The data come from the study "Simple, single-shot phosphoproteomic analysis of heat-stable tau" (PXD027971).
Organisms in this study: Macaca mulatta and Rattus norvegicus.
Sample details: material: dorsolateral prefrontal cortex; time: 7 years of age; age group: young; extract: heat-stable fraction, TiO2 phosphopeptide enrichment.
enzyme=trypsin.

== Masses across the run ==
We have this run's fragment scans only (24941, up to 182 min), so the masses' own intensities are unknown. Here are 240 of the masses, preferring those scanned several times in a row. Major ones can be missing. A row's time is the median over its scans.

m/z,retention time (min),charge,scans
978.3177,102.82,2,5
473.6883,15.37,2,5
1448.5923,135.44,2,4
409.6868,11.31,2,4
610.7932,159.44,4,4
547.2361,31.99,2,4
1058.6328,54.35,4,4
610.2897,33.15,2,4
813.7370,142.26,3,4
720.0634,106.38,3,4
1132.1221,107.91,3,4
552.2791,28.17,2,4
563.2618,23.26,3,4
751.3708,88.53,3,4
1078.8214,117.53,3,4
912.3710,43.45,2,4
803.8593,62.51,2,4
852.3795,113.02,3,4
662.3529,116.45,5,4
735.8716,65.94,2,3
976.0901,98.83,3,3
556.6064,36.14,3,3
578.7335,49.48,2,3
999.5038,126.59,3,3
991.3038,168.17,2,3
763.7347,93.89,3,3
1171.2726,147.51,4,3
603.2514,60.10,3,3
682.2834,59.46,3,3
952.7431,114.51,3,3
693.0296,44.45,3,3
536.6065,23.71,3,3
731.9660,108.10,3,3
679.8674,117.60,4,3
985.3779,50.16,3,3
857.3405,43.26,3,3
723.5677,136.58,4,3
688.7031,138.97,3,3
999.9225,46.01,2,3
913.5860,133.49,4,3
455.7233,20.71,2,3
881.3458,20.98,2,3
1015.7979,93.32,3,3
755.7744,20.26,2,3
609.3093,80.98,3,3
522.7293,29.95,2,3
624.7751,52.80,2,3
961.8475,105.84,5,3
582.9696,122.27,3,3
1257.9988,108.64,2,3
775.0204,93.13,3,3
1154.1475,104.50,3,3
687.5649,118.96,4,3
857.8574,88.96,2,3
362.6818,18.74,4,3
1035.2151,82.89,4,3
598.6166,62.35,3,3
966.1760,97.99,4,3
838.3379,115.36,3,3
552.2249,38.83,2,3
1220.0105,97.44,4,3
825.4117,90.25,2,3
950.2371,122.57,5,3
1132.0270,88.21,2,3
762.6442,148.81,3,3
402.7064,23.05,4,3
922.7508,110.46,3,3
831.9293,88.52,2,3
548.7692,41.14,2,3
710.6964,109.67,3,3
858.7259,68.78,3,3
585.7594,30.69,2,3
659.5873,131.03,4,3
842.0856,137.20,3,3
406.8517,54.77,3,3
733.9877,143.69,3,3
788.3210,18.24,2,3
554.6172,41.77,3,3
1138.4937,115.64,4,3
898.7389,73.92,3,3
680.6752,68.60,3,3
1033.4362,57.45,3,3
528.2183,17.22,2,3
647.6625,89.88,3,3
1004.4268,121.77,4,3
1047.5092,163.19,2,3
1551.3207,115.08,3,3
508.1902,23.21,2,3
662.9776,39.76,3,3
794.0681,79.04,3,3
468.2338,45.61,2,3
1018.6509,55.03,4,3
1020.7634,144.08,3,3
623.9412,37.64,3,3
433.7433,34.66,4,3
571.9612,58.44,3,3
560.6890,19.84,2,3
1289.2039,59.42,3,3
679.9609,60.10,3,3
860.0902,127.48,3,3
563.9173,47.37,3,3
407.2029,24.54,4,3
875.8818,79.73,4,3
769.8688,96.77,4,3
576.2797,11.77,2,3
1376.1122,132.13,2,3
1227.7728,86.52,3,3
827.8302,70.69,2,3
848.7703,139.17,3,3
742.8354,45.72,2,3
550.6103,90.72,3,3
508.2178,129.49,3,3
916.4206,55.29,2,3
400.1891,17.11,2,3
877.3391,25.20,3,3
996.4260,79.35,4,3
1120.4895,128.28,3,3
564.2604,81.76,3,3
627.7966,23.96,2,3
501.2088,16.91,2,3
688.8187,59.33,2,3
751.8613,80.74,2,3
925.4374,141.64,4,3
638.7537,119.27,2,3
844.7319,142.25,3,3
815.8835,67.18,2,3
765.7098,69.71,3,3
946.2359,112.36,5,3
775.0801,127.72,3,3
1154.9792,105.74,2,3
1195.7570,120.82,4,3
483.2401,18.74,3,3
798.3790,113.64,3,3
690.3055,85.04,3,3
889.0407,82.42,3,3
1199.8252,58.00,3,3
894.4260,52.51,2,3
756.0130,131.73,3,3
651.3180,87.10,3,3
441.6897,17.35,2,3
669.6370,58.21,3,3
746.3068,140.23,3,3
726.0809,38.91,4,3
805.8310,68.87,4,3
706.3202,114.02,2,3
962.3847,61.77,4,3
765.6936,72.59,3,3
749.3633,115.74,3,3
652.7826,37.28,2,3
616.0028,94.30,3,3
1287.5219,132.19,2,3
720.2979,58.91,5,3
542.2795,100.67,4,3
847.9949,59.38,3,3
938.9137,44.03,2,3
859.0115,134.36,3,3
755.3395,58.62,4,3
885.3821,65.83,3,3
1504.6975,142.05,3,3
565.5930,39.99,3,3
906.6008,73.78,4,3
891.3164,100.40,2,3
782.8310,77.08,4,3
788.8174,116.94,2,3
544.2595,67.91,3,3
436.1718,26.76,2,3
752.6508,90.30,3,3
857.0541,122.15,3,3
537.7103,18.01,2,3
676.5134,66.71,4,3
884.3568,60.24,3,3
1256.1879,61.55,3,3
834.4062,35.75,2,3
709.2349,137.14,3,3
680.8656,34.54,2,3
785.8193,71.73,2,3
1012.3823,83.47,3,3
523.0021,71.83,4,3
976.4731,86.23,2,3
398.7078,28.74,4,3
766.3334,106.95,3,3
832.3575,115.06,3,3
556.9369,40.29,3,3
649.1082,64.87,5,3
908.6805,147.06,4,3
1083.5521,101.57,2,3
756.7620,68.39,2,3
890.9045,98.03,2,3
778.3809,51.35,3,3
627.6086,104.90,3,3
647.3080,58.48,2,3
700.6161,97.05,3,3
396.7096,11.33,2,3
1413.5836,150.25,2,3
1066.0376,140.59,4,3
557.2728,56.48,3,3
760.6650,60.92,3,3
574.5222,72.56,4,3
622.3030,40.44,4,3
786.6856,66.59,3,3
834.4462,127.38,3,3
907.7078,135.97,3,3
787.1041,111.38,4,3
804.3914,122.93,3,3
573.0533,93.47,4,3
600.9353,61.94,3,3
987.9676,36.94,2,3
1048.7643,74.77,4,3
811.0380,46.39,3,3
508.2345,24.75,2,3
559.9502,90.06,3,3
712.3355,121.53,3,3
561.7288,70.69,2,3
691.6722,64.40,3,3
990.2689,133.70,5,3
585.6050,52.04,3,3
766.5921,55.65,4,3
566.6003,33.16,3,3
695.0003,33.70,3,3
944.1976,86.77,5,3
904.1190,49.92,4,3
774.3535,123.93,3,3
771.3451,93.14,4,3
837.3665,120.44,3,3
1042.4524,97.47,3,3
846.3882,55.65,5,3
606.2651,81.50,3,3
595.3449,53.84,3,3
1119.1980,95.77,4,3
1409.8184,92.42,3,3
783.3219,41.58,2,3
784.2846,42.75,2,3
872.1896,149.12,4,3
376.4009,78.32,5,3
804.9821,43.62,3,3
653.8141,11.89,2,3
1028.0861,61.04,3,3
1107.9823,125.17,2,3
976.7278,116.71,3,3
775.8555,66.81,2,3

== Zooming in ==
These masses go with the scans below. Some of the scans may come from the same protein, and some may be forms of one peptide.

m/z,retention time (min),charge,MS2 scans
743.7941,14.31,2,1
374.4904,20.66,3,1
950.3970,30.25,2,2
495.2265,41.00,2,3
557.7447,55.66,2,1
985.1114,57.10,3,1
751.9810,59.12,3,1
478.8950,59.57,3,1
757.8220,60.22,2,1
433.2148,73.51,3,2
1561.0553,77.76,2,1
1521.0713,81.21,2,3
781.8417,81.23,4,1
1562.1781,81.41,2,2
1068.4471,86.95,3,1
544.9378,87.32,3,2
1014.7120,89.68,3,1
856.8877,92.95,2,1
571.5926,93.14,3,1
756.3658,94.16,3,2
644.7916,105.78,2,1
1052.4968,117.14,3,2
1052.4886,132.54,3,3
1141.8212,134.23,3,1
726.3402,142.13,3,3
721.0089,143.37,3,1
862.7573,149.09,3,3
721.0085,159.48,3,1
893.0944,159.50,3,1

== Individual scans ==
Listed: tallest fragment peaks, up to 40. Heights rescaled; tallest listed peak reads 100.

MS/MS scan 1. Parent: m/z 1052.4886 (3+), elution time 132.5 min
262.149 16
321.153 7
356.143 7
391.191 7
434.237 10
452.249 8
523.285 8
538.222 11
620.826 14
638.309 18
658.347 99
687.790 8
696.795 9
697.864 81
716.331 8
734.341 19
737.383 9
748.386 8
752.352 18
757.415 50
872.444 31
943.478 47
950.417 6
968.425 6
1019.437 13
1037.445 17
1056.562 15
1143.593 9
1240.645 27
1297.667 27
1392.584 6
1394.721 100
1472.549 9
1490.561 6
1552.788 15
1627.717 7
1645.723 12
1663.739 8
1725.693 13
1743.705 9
Peak identities: no ion series assigned
Proposed sequence: unknown

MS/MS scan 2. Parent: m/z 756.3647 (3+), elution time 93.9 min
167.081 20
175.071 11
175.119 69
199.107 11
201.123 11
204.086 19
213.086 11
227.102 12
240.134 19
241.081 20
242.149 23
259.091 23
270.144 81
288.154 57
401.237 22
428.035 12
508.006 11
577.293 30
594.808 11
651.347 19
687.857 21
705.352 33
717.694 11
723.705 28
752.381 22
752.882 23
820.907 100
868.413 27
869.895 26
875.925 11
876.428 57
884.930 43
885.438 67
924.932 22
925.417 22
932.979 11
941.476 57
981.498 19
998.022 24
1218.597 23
Peak identities: b2 = 175.071 | y1 = 175.119 | internal-SI = 201.123 | internal-LQ = 242.149 | b3-H2O = 270.144 | b3 = 288.154 | b4 = 401.237 | y5 = 577.293 | b11-H3PO4^2 = 594.808 | b12-H3PO4^2 = 651.347 | y12-H3PO4^2 = 687.857 | y6 = 705.352 | precursor-H3PO4^3 = 723.705 | y13-H3PO4^2 = 752.381 | y13-H3PO4^2 iso1 = 752.882 | y14-H3PO4^2 = 820.907 | y7 = 868.413 | y14^2 = 869.895 | y15-H3PO4^2 = 884.930 | y15-H3PO4^2 iso1 = 885.438 | y15-NH3^2 = 925.417 | y16-H3PO4^2 = 941.476 | y8 = 981.498 | y17-H3PO4^2 = 998.022
Proposed sequence: SSILQHERPAS(ph)LYQSSIDR
Match confidence: 0.99

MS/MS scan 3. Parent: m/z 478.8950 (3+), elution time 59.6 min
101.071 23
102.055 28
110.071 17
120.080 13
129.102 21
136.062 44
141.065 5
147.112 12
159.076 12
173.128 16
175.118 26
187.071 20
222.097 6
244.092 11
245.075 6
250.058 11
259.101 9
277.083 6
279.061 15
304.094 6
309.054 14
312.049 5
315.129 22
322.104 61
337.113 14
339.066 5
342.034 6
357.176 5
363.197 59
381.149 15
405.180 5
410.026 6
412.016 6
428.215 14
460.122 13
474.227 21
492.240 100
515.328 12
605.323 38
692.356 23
Peak identities: imm(Q) = 101.071 | imm(E) = 102.055 | a2 = 159.076 | y1 = 175.118 | b2 = 187.071 | internal-DQ = 244.092 | internal-DE = 245.075 | b3 = 315.129 | internal-DQL = 357.176 | y3 = 363.197 | b4 = 428.215 | y4-H2O = 474.227 | y4 = 492.240 | y5 = 605.323 | y6 = 692.356
Proposed sequence: ADQLADESLESTR
Match confidence: 0.99

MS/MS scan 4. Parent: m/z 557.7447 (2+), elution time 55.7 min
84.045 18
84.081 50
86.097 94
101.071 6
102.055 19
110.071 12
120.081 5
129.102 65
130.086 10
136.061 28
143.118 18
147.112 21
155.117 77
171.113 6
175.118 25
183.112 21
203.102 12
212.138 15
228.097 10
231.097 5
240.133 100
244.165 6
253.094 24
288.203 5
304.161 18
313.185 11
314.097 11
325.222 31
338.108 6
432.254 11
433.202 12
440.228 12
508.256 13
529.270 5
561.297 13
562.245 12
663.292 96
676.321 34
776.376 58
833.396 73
Peak identities: imm(E-H2O) = 84.045 | imm(L/I) = 86.097 | imm(E) = 102.055 | y1 = 175.118 | b3-H3PO4 = 228.097 | y4 = 432.254 | y5 = 561.297 | y6 = 676.321
Proposed sequence: TGS(ph)LDESLGR
Match confidence: 0.85
Other contenders: T(ph)GSLDESLGR (prob. 0.05)
Another precursor seems to contribute: S(ph)IGITEEER, charge 2, m/z 557.24; its peaks: y2 = 304.161 | b3 = 338.108 | y3 = 433.202 | y4 = 562.245 | y5 = 663.292 | y6 = 776.376 | y7 = 833.396

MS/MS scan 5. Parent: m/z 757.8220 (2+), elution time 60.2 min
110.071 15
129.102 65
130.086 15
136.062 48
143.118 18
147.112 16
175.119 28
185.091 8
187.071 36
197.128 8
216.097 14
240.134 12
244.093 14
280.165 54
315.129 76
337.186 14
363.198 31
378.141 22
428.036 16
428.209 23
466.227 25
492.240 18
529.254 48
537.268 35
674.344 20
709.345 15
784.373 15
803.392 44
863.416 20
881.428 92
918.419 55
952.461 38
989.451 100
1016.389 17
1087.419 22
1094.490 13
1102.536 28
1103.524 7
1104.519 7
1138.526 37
Relative to scan 3, this peptide measures about 79.97 Da heavier. The peaks in common include scan 3's b2, b3, b4, y1, y3 and y4.
Peak identities: y1 = 175.119 | b2 = 187.071 | internal-DQ-CO = 216.097 | internal-DQ = 244.093 | b3 = 315.129 | y3 = 363.198 | b4 = 428.209 | y4 = 492.240 | y6-H3PO4 = 674.344 | y7-H3PO4 = 803.392 | y8-H3PO4 = 918.419 | y9-H3PO4 = 989.451 | y8 = 1016.389 | y9 = 1087.419 | y10-H3PO4 = 1102.536
Proposed sequence: ADQLADES(ph)LESTR
Match confidence: 0.99

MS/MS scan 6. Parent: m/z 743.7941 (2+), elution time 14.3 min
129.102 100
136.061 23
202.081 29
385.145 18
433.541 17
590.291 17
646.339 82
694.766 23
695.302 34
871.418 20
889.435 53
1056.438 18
Peak identities: y1-H2O = 129.102 | b2 = 202.081 | b4-H3PO4 = 385.145 | y7 = 646.339 | y10-H2O = 871.418 | y10 = 889.435
Proposed sequence: NSNS(ph)DGGEGGEGAKK
Match confidence: 0.80
Other contenders: NS(ph)NSDGGEGGEGAKK (prob. 0.10)

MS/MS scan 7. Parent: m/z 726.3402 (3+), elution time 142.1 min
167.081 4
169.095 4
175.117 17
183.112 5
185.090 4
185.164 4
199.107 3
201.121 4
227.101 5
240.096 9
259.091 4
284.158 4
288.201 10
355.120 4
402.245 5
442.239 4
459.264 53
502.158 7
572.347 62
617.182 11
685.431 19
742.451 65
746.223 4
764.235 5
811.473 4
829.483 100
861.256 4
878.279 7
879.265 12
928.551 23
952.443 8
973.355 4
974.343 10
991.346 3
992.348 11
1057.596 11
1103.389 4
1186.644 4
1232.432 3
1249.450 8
Peak identities: y1 = 175.117 | internal-EQ(deam) = 259.091 | y2 = 288.201 | b3-H2O = 355.120 | y3 = 402.245 | y4-NH3 = 442.239 | y4 = 459.264 | b4-H2O = 502.158 | y5 = 572.347 | b5-H2O = 617.182 | y6 = 685.431 | y7 = 742.451 | b6-H2O = 746.223 | b6 = 764.235 | y8-H2O = 811.473 | y8 = 829.483 | b7-NH3 = 861.256 | b7 = 878.279 | y9 = 928.551 | b8-H2O = 973.355 | y10 = 1057.596 | y11 = 1186.644 | b10 = 1249.450
Proposed sequence: ENEM(ox)DENLEQ(deam)VSGIIGNLR
Match confidence: 0.85
Other contenders: ENEM(ox)DEN(deam)LEQVSGIIGNLR (prob. 0.10)

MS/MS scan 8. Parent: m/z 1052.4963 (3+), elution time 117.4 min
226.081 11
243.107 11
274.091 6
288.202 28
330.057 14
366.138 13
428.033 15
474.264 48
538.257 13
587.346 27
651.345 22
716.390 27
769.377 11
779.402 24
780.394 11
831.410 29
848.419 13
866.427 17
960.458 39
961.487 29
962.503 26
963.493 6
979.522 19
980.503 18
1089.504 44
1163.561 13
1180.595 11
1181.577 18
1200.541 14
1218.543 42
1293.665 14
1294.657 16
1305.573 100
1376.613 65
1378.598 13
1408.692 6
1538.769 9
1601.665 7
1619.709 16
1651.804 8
Peak identities: internal-NQ = 243.107 | y2 = 288.202 | y4 = 474.264 | b5 = 538.257 | y5 = 587.346 | b6 = 651.345 | y6 = 716.390 | b14^2 = 769.377 | b7 = 779.402 | y7 = 831.410 | b8-H2O = 848.419 | b8 = 866.427 | y8 = 960.458 | b9-NH3 = 962.503 | b9 = 979.522 | y9 = 1089.504 | b11-H2O = 1163.561 | b11 = 1181.577 | y10-H2O = 1200.541 | y10 = 1218.543 | b12 = 1294.657 | y11 = 1305.573 | y12 = 1376.613 | b13 = 1408.692 | y14-NH3 = 1601.665 | b15 = 1651.804
Proposed sequence: IAESHLQSISN(deam)LNENQASEEEDELGELR
Match confidence: 0.80
Other contenders: IAESHLQSISNLN(deam)ENQASEEEDELGELR (prob. 0.10)

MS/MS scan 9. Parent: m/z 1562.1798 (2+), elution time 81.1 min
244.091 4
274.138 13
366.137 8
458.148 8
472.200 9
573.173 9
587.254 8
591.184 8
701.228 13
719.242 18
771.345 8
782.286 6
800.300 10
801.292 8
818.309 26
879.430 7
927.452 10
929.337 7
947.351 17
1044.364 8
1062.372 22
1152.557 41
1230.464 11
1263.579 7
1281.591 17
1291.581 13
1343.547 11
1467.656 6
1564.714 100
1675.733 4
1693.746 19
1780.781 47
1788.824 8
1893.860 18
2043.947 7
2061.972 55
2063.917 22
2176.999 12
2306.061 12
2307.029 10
Peak identities: internal-DQ = 244.091 | y3 = 274.138 | b5-H2O = 458.148 | y5-H2O = 472.200 | b6-H2O = 573.173 | y6 = 587.254 | b6 = 591.184 | b7-H2O = 701.228 | b7 = 719.242 | y8 = 771.345 | b8-H2O = 800.300 | b8-NH3 = 801.292 | b8 = 818.309 | y9 = 927.452 | b9-H2O = 929.337 | b9 = 947.351 | b10-H2O = 1044.364 | b10 = 1062.372 | y11 = 1152.557 | b12 = 1230.464 | y12-H2O = 1263.579 | y12 = 1281.591 | b13 = 1343.547 | y14 = 1467.656 | y15 = 1564.714 | y16-H2O = 1675.733 | y16 = 1693.746 | y17 = 1780.781 | y18 = 1893.860 | y20-H2O = 2043.947 | y20 = 2061.972 | y21 = 2176.999
Proposed sequence: DGSSEDQVEDPALSEPGEEPQRPSPSEPGT
Match confidence: 0.99

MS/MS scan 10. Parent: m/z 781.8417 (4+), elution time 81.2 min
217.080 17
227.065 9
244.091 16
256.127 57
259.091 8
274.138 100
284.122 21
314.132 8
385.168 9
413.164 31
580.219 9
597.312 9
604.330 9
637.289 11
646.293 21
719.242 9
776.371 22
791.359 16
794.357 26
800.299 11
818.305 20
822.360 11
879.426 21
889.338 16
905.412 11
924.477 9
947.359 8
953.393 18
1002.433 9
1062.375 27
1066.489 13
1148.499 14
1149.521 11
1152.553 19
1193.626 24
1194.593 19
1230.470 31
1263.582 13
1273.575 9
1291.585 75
Peak identities: y3-H2O = 256.127 | y3 = 274.138 | internal-DPA = 284.122 | internal-SEP = 314.132 | y4-H2O = 385.168 | internal-EDPA = 413.164 | b7 = 719.242 | b8-H2O = 800.299 | b8 = 818.305 | b9 = 947.359 | b10 = 1062.375 | y11 = 1152.553 | b12 = 1230.470 | y12-H2O = 1263.582
Proposed sequence: DGSSEDQVEDPALSEPGEEPQRPSPSEPGT picked at isotope +1
Match confidence: 0.60
Other contenders: other (prob. 0.40)

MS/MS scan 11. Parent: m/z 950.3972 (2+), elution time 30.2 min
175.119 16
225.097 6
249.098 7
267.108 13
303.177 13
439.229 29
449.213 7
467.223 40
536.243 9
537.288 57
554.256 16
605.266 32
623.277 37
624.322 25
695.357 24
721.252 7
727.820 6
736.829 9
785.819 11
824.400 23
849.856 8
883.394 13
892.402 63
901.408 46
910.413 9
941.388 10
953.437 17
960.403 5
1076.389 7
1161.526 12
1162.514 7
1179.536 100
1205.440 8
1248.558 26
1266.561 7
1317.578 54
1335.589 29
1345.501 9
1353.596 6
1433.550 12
Peak identities: y1 = 175.119 | internal-HS = 225.097 | internal-EH-H2O = 249.098 | internal-EH = 267.108 | y2 = 303.177 | a4 = 439.229 | b4-H2O = 449.213 | b4 = 467.223 | b5-H2O = 536.243 | y4 = 537.288 | b5 = 554.256 | b6-H3PO4 = 623.277 | y5 = 624.322 | y6 = 695.357 | b6 = 721.252 | y13-H3PO4^2 = 736.829 | y13^2 = 785.819 | y7 = 824.400 | precursor-H3PO4^2 = 901.408 | precursor-H2O^2 = 941.388 | y8 = 953.437 | b9 = 1076.389 | y10-H2O = 1161.526 | y10-NH3 = 1162.514 | y10 = 1179.536 | b10 = 1205.440 | y11-H3PO4 = 1248.558 | y12-H3PO4 = 1335.589 | b12-H2O = 1345.501
Proposed sequence: LSEHSS(ph)PEEEASPHQR
Match confidence: 0.99

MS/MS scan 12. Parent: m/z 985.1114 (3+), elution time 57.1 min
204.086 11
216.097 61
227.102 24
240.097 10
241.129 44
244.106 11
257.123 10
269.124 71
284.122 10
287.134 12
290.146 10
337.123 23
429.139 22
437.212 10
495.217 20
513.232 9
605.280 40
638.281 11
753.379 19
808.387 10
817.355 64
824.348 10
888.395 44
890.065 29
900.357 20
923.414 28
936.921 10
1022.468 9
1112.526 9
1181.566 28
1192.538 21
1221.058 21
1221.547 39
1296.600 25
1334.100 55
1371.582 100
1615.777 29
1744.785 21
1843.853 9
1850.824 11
Peak identities: b3 = 216.097 | internal-PE = 227.102 | b4-H2O = 269.124 | internal-PEG = 284.122 | b4 = 287.134 | b6-H2O = 495.217 | b6 = 513.232 | y5 = 605.280 | y7 = 817.355 | y8 = 888.395 | y19^2 = 1022.468 | y22^2 = 1192.538 | y23^2 = 1221.058 | y25^2 = 1334.100 | y12 = 1371.582 | y16 = 1744.785 | y17 = 1843.853
Proposed sequence: GGTAPEGPNEAEVTSGKPEQEAPDAEEEK
Match confidence: 0.90

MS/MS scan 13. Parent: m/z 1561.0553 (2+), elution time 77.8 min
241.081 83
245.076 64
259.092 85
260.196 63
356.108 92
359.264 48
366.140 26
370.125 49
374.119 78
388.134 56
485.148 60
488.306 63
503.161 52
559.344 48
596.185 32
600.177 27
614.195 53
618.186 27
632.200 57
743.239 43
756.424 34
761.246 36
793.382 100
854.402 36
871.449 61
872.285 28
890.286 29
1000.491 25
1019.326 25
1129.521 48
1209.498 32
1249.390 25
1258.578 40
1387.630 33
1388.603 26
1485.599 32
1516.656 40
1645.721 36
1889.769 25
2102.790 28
Peak identities: b2-H2O = 241.081 | internal-ED = 245.076 | b2 = 259.092 | y2 = 260.196 | b3-H2O = 356.108 | y3 = 359.264 | internal-EEE-H2O = 370.125 | b3 = 374.119 | internal-EEE = 388.134 | b4-H2O = 485.148 | y4 = 488.306 | b4 = 503.161 | y5 = 559.344 | b5-H2O = 614.195 | b5 = 632.200 | b6-H2O = 743.239 | y7-H3PO4 = 756.424 | b6 = 761.246 | y7 = 854.402 | y8-H3PO4 = 871.449 | b7-H2O = 872.285 | b7 = 890.286 | y9-H3PO4 = 1000.491 | b8 = 1019.326 | y10-H3PO4 = 1129.521 | y10-H2O = 1209.498 | b10 = 1249.390 | y11-H3PO4 = 1258.578 | y12-H3PO4 = 1387.630 | y12 = 1485.599 | y13-H3PO4 = 1516.656 | y14-H3PO4 = 1645.721 | y16-H3PO4 = 1889.769 | y17 = 2102.790
Proposed sequence: EEDEEEEEDDEEEEEEEDS(ph)QAEVLK
Match confidence: 0.99

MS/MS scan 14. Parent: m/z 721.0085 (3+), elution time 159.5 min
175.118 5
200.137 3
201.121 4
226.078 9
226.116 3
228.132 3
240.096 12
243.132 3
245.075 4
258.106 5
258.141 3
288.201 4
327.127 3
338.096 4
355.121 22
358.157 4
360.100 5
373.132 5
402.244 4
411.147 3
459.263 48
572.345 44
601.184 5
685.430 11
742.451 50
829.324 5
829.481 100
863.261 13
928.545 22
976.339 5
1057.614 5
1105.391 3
Compared with scan 7, the neutral mass is about 16.00 Da lighter. Recurring here: that scan's y2, y3, y4, y5, y6, y7, y8 and y9.
Peak identities: y1 = 175.118 | internal-QV-CO = 200.137 | b2-H2O = 226.078 | internal-QV = 228.132 | internal-EQ-H2O = 240.096 | internal-LE = 243.132 | internal-DE = 245.075 | internal-EQ = 258.106 | internal-SGI = 258.141 | y2 = 288.201 | b3-H2O = 355.121 | internal-EN(deam)L = 358.157 | internal-DEN(deam) = 360.100 | b3 = 373.132 | y3 = 402.244 | y4 = 459.263 | y5 = 572.345 | b5-H2O = 601.184 | y6 = 685.430 | y7 = 742.451 | y8 = 829.481 | b7 = 863.261 | y9 = 928.545 | b8 = 976.339 | b9 = 1105.391
Proposed sequence: ENEMDEN(deam)LEQVSGIIGNLR
Match confidence: 0.95

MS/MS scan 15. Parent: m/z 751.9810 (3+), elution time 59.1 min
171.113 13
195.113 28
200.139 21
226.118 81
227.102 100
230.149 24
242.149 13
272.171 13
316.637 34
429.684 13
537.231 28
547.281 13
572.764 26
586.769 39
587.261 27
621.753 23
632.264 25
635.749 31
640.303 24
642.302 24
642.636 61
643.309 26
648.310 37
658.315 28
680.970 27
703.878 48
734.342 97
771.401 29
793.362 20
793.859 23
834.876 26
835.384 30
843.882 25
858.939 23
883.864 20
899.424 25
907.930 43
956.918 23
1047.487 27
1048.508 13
Peak identities: no ion series assigned
Proposed sequence: none found

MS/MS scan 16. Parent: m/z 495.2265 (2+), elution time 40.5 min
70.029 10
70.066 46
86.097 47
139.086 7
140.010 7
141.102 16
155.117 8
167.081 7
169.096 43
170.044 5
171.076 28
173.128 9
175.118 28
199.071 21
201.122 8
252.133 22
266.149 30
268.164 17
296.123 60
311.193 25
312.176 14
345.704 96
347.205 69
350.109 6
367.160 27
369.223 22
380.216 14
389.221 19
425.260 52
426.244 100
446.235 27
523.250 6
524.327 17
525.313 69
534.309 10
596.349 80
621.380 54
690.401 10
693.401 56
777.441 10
Peak identities: imm(P) = 70.066 | a1 = 140.010 | internal-PA-CO = 141.102 | internal-PA = 169.096 | y1 = 175.118 | b2-H3PO4 = 199.071 | internal-GPP = 252.133 | internal-PAV = 268.164 | b3-H3PO4 = 296.123 | y7^2 = 347.205 | b4-H3PO4 = 367.160 | y3 = 369.223 | y4 = 426.244 | precursor-H3PO4^2 = 446.235 | b6-H3PO4 = 523.250 | y5 = 525.313 | y6 = 596.349 | y7 = 693.401
Proposed sequence: S(ph)EPAVGPPR
Match confidence: 0.99

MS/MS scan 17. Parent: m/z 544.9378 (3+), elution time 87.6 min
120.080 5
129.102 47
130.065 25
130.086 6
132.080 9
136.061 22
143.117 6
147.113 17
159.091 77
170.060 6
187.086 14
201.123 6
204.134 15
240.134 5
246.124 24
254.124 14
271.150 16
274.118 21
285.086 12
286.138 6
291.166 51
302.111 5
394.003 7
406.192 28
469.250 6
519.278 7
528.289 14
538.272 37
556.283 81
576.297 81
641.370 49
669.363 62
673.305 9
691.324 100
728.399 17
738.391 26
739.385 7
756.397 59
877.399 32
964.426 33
Peak identities: y1-H2O = 129.102 | y1-NH3 = 130.086 | y1 = 147.113 | imm(W) = 159.091 | internal-SI = 201.123 | y2 = 204.134 | internal-SW-CO = 246.124 | b2-NH3 = 254.124 | b2 = 271.150 | internal-SW = 274.118 | internal-PTS = 286.138 | y3 = 291.166 | internal-WD = 302.111 | y4 = 406.192 | b4 = 469.250 | y5 = 519.278 | a5 = 528.289 | b5-H2O = 538.272 | b5 = 556.283 | y6 = 576.297 | a6 = 641.370 | b6 = 669.363 | y7 = 691.324 | a7 = 728.399 | b7-H2O = 738.391 | b7 = 756.397 | y8 = 877.399 | y9 = 964.426
Proposed sequence: NRPTSISWDGLDSGK
Match confidence: 0.99

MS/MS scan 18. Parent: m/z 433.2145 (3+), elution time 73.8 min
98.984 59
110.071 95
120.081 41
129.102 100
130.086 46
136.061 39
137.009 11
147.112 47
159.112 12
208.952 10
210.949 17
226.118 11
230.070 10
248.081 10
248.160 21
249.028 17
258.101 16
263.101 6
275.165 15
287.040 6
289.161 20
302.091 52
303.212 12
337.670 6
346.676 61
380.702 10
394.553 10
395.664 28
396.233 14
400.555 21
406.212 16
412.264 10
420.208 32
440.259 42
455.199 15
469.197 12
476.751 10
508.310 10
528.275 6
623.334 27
Peak identities: imm(H) = 110.071 | imm(F) = 120.081 | y1-H2O = 129.102 | y1-NH3 = 130.086 | y1 = 147.112 | y2 = 248.160 | internal-DF = 263.101 | b5-H3PO4^2 = 289.161 | b6-H3PO4^2 = 346.676 | y6^2 = 380.702 | b6^2 = 395.664 | precursor-H3PO4^3 = 400.555 | b7-H3PO4^2 = 420.208 | b4-H3PO4 = 440.259 | b7^2 = 469.197 | b8-H3PO4^2 = 476.751 | y4 = 508.310 | y5 = 623.334
Proposed sequence: RTS(ph)IHDFLTK
Match confidence: 0.65
Other contenders: RT(ph)SIHDFLTK (prob. 0.35)

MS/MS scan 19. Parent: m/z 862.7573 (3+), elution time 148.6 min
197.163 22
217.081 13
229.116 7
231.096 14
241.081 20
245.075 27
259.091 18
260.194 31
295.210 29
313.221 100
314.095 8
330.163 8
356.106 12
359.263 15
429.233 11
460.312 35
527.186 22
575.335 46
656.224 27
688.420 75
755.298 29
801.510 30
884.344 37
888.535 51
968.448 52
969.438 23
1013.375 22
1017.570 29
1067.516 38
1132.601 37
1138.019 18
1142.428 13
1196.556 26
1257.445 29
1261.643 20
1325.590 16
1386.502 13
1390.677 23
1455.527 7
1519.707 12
Peak identities: internal-ES = 217.081 | internal-EV = 229.116 | internal-EE-CO = 231.096 | internal-EE-H2O = 241.081 | internal-DE = 245.075 | internal-EE = 259.091 | y2 = 260.194 | b3-H2O = 295.210 | b3 = 313.221 | internal-ESI = 330.163 | y3 = 359.263 | internal-SILD = 429.233 | y4 = 460.312 | internal-PPGCGD = 527.186 | y5 = 575.335 | y6 = 688.420 | y7 = 801.510 | y8 = 888.535 | b10 = 968.448 | y9 = 1017.570 | b11 = 1067.516 | y10 = 1132.601 | b12 = 1196.556 | y11 = 1261.643 | b13 = 1325.590 | y12 = 1390.677 | y13 = 1519.707
Proposed sequence: KAIPPGCGDEVEEEDESILDTVIK
Match confidence: 0.99

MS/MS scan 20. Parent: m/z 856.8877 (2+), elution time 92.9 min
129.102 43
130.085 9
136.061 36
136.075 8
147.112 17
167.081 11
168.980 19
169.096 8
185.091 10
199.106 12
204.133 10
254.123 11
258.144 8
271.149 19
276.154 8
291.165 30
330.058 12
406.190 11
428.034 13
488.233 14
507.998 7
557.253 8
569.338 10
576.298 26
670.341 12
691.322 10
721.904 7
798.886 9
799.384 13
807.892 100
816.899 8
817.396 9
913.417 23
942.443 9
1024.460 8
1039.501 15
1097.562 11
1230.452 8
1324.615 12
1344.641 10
Peak identities: y1-H2O = 129.102 | y1-NH3 = 130.085 | y1 = 147.112 | internal-PT = 199.106 | y2 = 204.133 | b2-NH3 = 254.123 | b2 = 271.149 | y3 = 291.165 | y4 = 406.190 | y6 = 576.298 | y7 = 691.322 | precursor-H3PO4^2 = 807.892 | b12-H3PO4 = 1324.615 | y13-H3PO4 = 1344.641
Proposed sequence: NRPTSIS(ph)WDGLDSGK
Match confidence: 0.40
Other contenders: NRPTS(ph)ISWDGLDSGK (prob. 0.40); NRPT(ph)SISWDGLDSGK (prob. 0.20)

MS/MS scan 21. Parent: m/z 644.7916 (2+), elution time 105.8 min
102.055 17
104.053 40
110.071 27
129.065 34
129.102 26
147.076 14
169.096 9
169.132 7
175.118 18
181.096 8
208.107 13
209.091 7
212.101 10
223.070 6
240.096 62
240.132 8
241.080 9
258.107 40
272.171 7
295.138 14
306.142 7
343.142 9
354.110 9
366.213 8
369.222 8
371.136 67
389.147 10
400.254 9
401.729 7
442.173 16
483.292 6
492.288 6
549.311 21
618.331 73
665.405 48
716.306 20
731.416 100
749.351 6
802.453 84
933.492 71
Peak identities: a1 = 102.055 | imm(M) = 104.053 | y1 = 175.118 | b2-H2O = 240.096 | b2-NH3 = 241.080 | b2 = 258.107 | y7-H3PO4^2 = 366.213 | b3-H2O = 371.136 | b3 = 389.147 | y8-H3PO4^2 = 401.729 | b4-H2O = 442.173 | y4 = 492.288 | y5 = 549.311 | y6-H3PO4 = 618.331 | y6 = 716.306 | y7-H3PO4 = 731.416 | y8-H3PO4 = 802.453 | y9-H3PO4 = 933.492
Proposed sequence: EQMAIS(ph)GGFIR
Match confidence: 0.99

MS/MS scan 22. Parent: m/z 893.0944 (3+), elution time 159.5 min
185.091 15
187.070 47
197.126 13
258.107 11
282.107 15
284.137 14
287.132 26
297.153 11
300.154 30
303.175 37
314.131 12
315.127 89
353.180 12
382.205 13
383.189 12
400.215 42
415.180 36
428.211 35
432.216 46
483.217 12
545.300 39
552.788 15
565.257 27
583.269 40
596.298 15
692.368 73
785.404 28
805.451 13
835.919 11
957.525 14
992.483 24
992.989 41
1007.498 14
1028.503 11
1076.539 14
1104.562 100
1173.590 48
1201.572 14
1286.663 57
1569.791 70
Peak identities: internal-PS = 185.091 | internal-GE = 187.070 | internal-EQ = 258.107 | internal-PW = 284.137 | a4 = 287.132 | internal-GEI = 300.154 | y2 = 303.175 | internal-PSE = 314.131 | b4 = 315.127 | internal-PAPS = 353.180 | a5 = 400.215 | internal-PSET = 415.180 | b5 = 428.211 | y3 = 432.216 | y4 = 545.300 | y9^2 = 552.788 | internal-PAPSET = 583.269 | b7 = 596.298 | y5 = 692.368 | y13-H3PO4^2 = 785.404 | y6 = 805.451 | y14-H3PO4^2 = 835.919 | y17-H3PO4^2 = 992.483 | y17-H3PO4^2 iso1 = 992.989 | y19-H3PO4^2 = 1076.539 | y9 = 1104.562 | y10-H3PO4 = 1173.590 | y11-H3PO4 = 1286.663 | y13-H3PO4 = 1569.791
Proposed sequence: GAGEIPAPSETPWLS(ph)PDSLFLEQR
Match confidence: 0.99

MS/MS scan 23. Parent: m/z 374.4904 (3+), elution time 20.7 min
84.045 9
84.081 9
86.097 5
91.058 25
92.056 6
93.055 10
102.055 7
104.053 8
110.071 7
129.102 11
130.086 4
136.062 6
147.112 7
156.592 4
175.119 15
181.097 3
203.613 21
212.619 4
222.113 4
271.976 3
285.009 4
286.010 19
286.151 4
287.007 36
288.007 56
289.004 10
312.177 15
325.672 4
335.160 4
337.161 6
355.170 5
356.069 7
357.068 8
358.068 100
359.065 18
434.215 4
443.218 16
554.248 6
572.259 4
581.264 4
Peak identities: imm(E-H2O) = 84.045 | a1 = 102.055 | imm(M) = 104.053 | imm(H) = 110.071 | y2^2 = 156.592 | y1 = 175.119 | y3^2 = 222.113 | b2 = 286.151 | y2 = 312.177 | y5^2 = 335.160 | b3-H3PO4 = 355.170 | y3 = 443.218 | y4-H2O = 554.248 | y4 = 572.259 | b5-H3PO4 = 581.264
Proposed sequence: ERS(ph)PEMHR
Match confidence: 0.99

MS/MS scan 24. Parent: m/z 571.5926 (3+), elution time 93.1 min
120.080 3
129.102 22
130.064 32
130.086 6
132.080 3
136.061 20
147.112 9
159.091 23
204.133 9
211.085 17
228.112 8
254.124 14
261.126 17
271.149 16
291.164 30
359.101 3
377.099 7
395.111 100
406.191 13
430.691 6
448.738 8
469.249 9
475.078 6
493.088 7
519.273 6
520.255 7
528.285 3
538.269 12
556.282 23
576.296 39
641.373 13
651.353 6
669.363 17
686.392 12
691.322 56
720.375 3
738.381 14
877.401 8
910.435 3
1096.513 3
Against scan 17, the neutral mass is about 79.96 Da heavier. The peaks in common include that scan's y1, y2, y3, y4, y5, y6, y7 and y8.
Peak identities: y1-H2O = 129.102 | y1-NH3 = 130.086 | y1 = 147.112 | imm(W) = 159.091 | y2 = 204.133 | b2-NH3 = 254.124 | b2 = 271.149 | y3 = 291.164 | y4 = 406.191 | y8-NH3^2 = 430.691 | b4 = 469.249 | y5 = 519.273 | a5 = 528.285 | b5-H2O = 538.269 | b5 = 556.282 | y6 = 576.296 | a6 = 641.373 | b6-H2O = 651.353 | b6 = 669.363 | y7 = 691.322 | b7-H3PO4 = 738.381 | y8 = 877.401 | b10-H3PO4 = 1096.513
Proposed sequence: NRPTSIS(ph)WDGLDSGK
Match confidence: 0.95

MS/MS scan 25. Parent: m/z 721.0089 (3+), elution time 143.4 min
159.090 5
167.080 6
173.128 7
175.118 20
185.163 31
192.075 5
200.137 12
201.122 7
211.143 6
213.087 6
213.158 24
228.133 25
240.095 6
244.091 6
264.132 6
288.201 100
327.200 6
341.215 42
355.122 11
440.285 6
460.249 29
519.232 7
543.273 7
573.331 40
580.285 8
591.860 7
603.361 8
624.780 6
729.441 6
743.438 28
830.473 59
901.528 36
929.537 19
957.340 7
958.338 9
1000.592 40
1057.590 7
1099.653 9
Against scan 7, the neutral mass is about 15.99 Da lighter. The peaks in common include that scan's y1, y2 and y10.
Peak identities: y1 = 175.118 | internal-NL-CO = 200.137 | internal-NL = 228.133 | b2 = 244.091 | y2 = 288.201 | internal-GIIG = 341.215 | b3-H2O = 355.122 | y4 = 460.249 | y5 = 573.331 | y7 = 743.438 | y8 = 830.473 | y9 = 929.537 | b8-NH3 = 958.338 | y10 = 1057.590
Proposed sequence: ENEMDENLEQVSGIIGN(deam)LR
Match confidence: 0.99

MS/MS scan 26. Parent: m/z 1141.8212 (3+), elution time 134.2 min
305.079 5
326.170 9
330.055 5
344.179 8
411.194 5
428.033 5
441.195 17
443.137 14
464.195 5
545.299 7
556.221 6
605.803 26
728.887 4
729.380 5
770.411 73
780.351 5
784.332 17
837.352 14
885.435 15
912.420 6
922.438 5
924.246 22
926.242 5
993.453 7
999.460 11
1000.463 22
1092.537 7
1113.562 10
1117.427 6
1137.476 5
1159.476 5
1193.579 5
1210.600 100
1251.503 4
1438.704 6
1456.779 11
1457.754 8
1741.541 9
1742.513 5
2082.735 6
Peak identities: no ion series assigned
Proposed sequence: unknown

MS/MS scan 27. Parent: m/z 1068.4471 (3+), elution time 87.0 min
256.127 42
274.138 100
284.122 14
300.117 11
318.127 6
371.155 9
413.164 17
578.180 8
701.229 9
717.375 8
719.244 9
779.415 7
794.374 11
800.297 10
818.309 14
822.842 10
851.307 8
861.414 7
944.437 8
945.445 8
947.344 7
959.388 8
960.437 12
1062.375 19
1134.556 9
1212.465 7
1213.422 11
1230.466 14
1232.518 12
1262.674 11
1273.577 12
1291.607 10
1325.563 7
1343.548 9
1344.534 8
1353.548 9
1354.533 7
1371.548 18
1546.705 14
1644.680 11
Relative to scan 9, the neutral mass is about 79.97 Da heavier. Recurring here: scan 9's b7, b8, b9, b10, b12, b13 and y3. Shifted by that mass: scan 9's y8 to 851.307, y11 to 1232.518, y15 to 1644.680.
Peak identities: y3-H2O = 256.127 | y3 = 274.138 | internal-DPA = 284.122 | internal-SEPG = 371.155 | internal-EDPA = 413.164 | internal-PS(ph)PSE = 578.180 | b7-H2O = 701.229 | b7 = 719.244 | b8-H2O = 800.297 | b8 = 818.309 | y15^2 = 822.842 | y8 = 851.307 | b9 = 947.344 | b10 = 1062.375 | b12-H2O = 1212.465 | b12 = 1230.466 | y11 = 1232.518 | b13 = 1343.548 | y12-NH3 = 1344.534 | y15-H3PO4 = 1546.705 | y15 = 1644.680
Proposed sequence: DGSSEDQVEDPALSEPGEEPQRPS(ph)PSEPGT
Match confidence: 0.75
Other contenders: DGSSEDQVEDPALSEPGEEPQRPSPS(ph)EPGT (prob. 0.15)

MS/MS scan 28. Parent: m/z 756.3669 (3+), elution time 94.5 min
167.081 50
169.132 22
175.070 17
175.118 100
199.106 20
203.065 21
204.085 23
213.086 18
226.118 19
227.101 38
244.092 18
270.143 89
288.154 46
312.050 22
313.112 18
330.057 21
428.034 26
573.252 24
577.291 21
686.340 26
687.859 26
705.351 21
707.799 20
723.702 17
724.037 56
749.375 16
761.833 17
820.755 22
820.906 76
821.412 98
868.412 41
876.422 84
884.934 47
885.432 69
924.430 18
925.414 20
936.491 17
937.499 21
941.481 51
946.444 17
Same precursor as scan 2. The peaks in common include scan 2's b2, b3, y1, y5, y6 and y7.
Peak identities: b2 = 175.070 | y1 = 175.118 | b3-H2O = 270.143 | b3 = 288.154 | y5 = 577.291 | y12-H3PO4^2 = 687.859 | y6 = 705.351 | precursor-H3PO4^3 = 723.702 | y14-H3PO4^2 = 820.906 | y14-H3PO4^2 iso1 = 821.412 | y7 = 868.412 | y15-H3PO4^2 = 884.934 | y15-H3PO4^2 iso1 = 885.432 | y15-NH3^2 = 925.414 | y16-H3PO4^2 = 941.481
Proposed sequence: SSILQHERPAS(ph)LYQSSIDR
Match confidence: 0.99

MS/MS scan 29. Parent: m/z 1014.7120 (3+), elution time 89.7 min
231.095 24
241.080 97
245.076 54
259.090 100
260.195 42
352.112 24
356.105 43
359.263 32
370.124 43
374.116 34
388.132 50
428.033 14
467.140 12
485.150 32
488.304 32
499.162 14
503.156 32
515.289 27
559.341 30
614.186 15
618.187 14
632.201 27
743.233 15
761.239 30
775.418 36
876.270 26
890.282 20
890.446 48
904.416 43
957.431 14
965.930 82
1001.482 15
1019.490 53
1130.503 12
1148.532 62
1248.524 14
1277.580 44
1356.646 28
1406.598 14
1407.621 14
Compared with scan 13, this peptide measures about 78.98 Da lighter. The peaks in common include scan 13's b4, b5, b6, b7, y2, y3, y4 and y5. Moved by the same mass: scan 13's y7 to 775.418, y12 to 1406.598.
Peak identities: a2 = 231.095 | b2-H2O = 241.080 | internal-ED = 245.076 | b2 = 259.090 | y2 = 260.195 | b3-H2O = 356.105 | y3 = 359.263 | internal-EEE-H2O = 370.124 | b3 = 374.116 | internal-EEE = 388.132 | b4-H2O = 485.150 | y4 = 488.304 | b4 = 503.156 | y5 = 559.341 | b5-H2O = 614.186 | b5 = 632.201 | b6-H2O = 743.233 | b6 = 761.239 | y7 = 775.418 | b7 = 890.282 | y8 = 890.446 | y9-H2O = 1001.482 | y9 = 1019.490 | y10-H2O = 1130.503 | y10 = 1148.532 | y11 = 1277.580 | y12 = 1406.598
Proposed sequence: EEDEEEEEDDEEEEEEEDSQ(deam)AEVLK
Match confidence: 0.98

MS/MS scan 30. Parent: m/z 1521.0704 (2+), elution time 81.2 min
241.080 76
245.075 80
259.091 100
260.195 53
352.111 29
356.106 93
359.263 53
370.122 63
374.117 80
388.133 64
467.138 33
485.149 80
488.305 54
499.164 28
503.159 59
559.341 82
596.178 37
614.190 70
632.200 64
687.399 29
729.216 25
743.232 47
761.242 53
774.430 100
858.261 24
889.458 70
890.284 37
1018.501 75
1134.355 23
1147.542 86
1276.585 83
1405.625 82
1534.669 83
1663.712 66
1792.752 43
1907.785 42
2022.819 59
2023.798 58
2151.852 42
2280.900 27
Relative to scan 29, the neutral mass is about 0.99 Da lighter. Recurring here: that scan's b4, b5, b6, b7, y2, y3, y4 and y5. Moved by the same mass: scan 29's y7 to 774.430, y8 to 889.458, y9 to 1018.501, y10 to 1147.542, y11 to 1276.585.
Peak identities: b2-H2O = 241.080 | internal-ED = 245.075 | b2 = 259.091 | y2 = 260.195 | b3-H2O = 356.106 | y3 = 359.263 | internal-EEE-H2O = 370.122 | b3 = 374.117 | internal-EEE = 388.133 | b4-H2O = 485.149 | y4 = 488.305 | b4 = 503.159 | y5 = 559.341 | b5-H2O = 614.190 | b5 = 632.200 | y6 = 687.399 | b6-H2O = 743.232 | b6 = 761.242 | y7 = 774.430 | y8 = 889.458 | b7 = 890.284 | y9 = 1018.501 | b9 = 1134.355 | y10 = 1147.542 | y11 = 1276.585 | y12 = 1405.625 | y13 = 1534.669 | y14 = 1663.712 | y15 = 1792.752 | y16 = 1907.785 | y17 = 2022.819 | y18 = 2151.852 | y19 = 2280.900
Proposed sequence: EEDEEEEEDDEEEEEEEDSQAEVLK
Match confidence: 0.99

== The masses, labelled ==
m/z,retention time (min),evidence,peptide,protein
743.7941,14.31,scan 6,NSNS(ph)DGGEGGEGAKK (site uncertain),ARFGAP1
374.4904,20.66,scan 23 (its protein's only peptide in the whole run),ERS(ph)PEMHR,TMCC2 (rests on one peptide)
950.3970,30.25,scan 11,LSEHSS(ph)PEEEASPHQR,PPP1R1B
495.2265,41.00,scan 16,S(ph)EPAVGPPR,SORBS2
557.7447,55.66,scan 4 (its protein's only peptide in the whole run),TGS(ph)LDESLGR (site uncertain),PROB1 (rests on one peptide)
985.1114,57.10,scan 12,GGTAPEGPNEAEVTSGKPEQEAPDAEEEK,NASP
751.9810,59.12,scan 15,unknown,-
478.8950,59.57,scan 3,ADQLADESLESTR,SNAP25
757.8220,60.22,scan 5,ADQLADES(ph)LESTR,SNAP25
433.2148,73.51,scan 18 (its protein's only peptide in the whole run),RTS(ph)IHDFLTK (site uncertain),CCDC88A (rests on one peptide)
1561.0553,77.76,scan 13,EEDEEEEEDDEEEEEEEDS(ph)QAEVLK,PPP1R1B
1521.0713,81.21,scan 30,EEDEEEEEDDEEEEEEEDSQAEVLK,PPP1R1B
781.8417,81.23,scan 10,DGSSEDQVEDPALSEPGEEPQRPSPSEPGT picked at isotope +1 (uncertain),"PPP1R1B, if the peptide is right"
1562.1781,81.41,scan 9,DGSSEDQVEDPALSEPGEEPQRPSPSEPGT,PPP1R1B
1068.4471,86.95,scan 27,DGSSEDQVEDPALSEPGEEPQRPS(ph)PSEPGT (site uncertain),PPP1R1B
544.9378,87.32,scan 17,NRPTSISWDGLDSGK,PEBP1
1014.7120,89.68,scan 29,EEDEEEEEDDEEEEEEEDSQ(deam)AEVLK,PPP1R1B
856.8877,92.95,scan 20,NRPTSIS(ph)WDGLDSGK (site uncertain),PEBP1
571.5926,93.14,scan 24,NRPTSIS(ph)WDGLDSGK,PEBP1
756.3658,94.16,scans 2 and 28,SSILQHERPAS(ph)LYQSSIDR,SORBS2
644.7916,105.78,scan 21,EQMAIS(ph)GGFIR,SNAP25
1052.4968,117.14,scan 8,IAESHLQSISN(deam)LNENQASEEEDELGELR (site uncertain),PPP1R1B
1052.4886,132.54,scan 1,unknown,-
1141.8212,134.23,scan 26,unknown,-
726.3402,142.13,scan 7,ENEM(ox)DENLEQ(deam)VSGIIGNLR (site uncertain),SNAP25
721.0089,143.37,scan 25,ENEMDENLEQVSGIIGN(deam)LR,SNAP25
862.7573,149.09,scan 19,KAIPPGCGDEVEEEDESILDTVIK,CPLX1
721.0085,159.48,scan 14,ENEMDEN(deam)LEQVSGIIGNLR,SNAP25
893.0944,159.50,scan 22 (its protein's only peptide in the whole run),GAGEIPAPSETPWLS(ph)PDSLFLEQR,ZSCAN18 (rests on one peptide)

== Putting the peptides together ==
- Scans 2, 16 and 28: 2 peptides of Sorbin and SH3 domain containing 2 (SORBS2, F6S7N6). These scans cover residues 320-338 and 359-367 of its 1199 residues.
- Scans 3, 5, 7, 14, 21 and 25: 3 peptides of Synaptosomal-associated protein 25 (SNAP25, P60877). These scans cover residues 18-30, 125-135 and 143-161 of its 206 residues.
- Scans 8, 9, 11, 13, 27, 29 and 30: 4 peptides of Protein phosphatase 1 regulatory subunit 1B (PPP1R1B, F7CTZ0). These scans cover residues 41-56, 85-112, 119-143 and 196-225 of its 225 residues. Scan 10 may belong here too.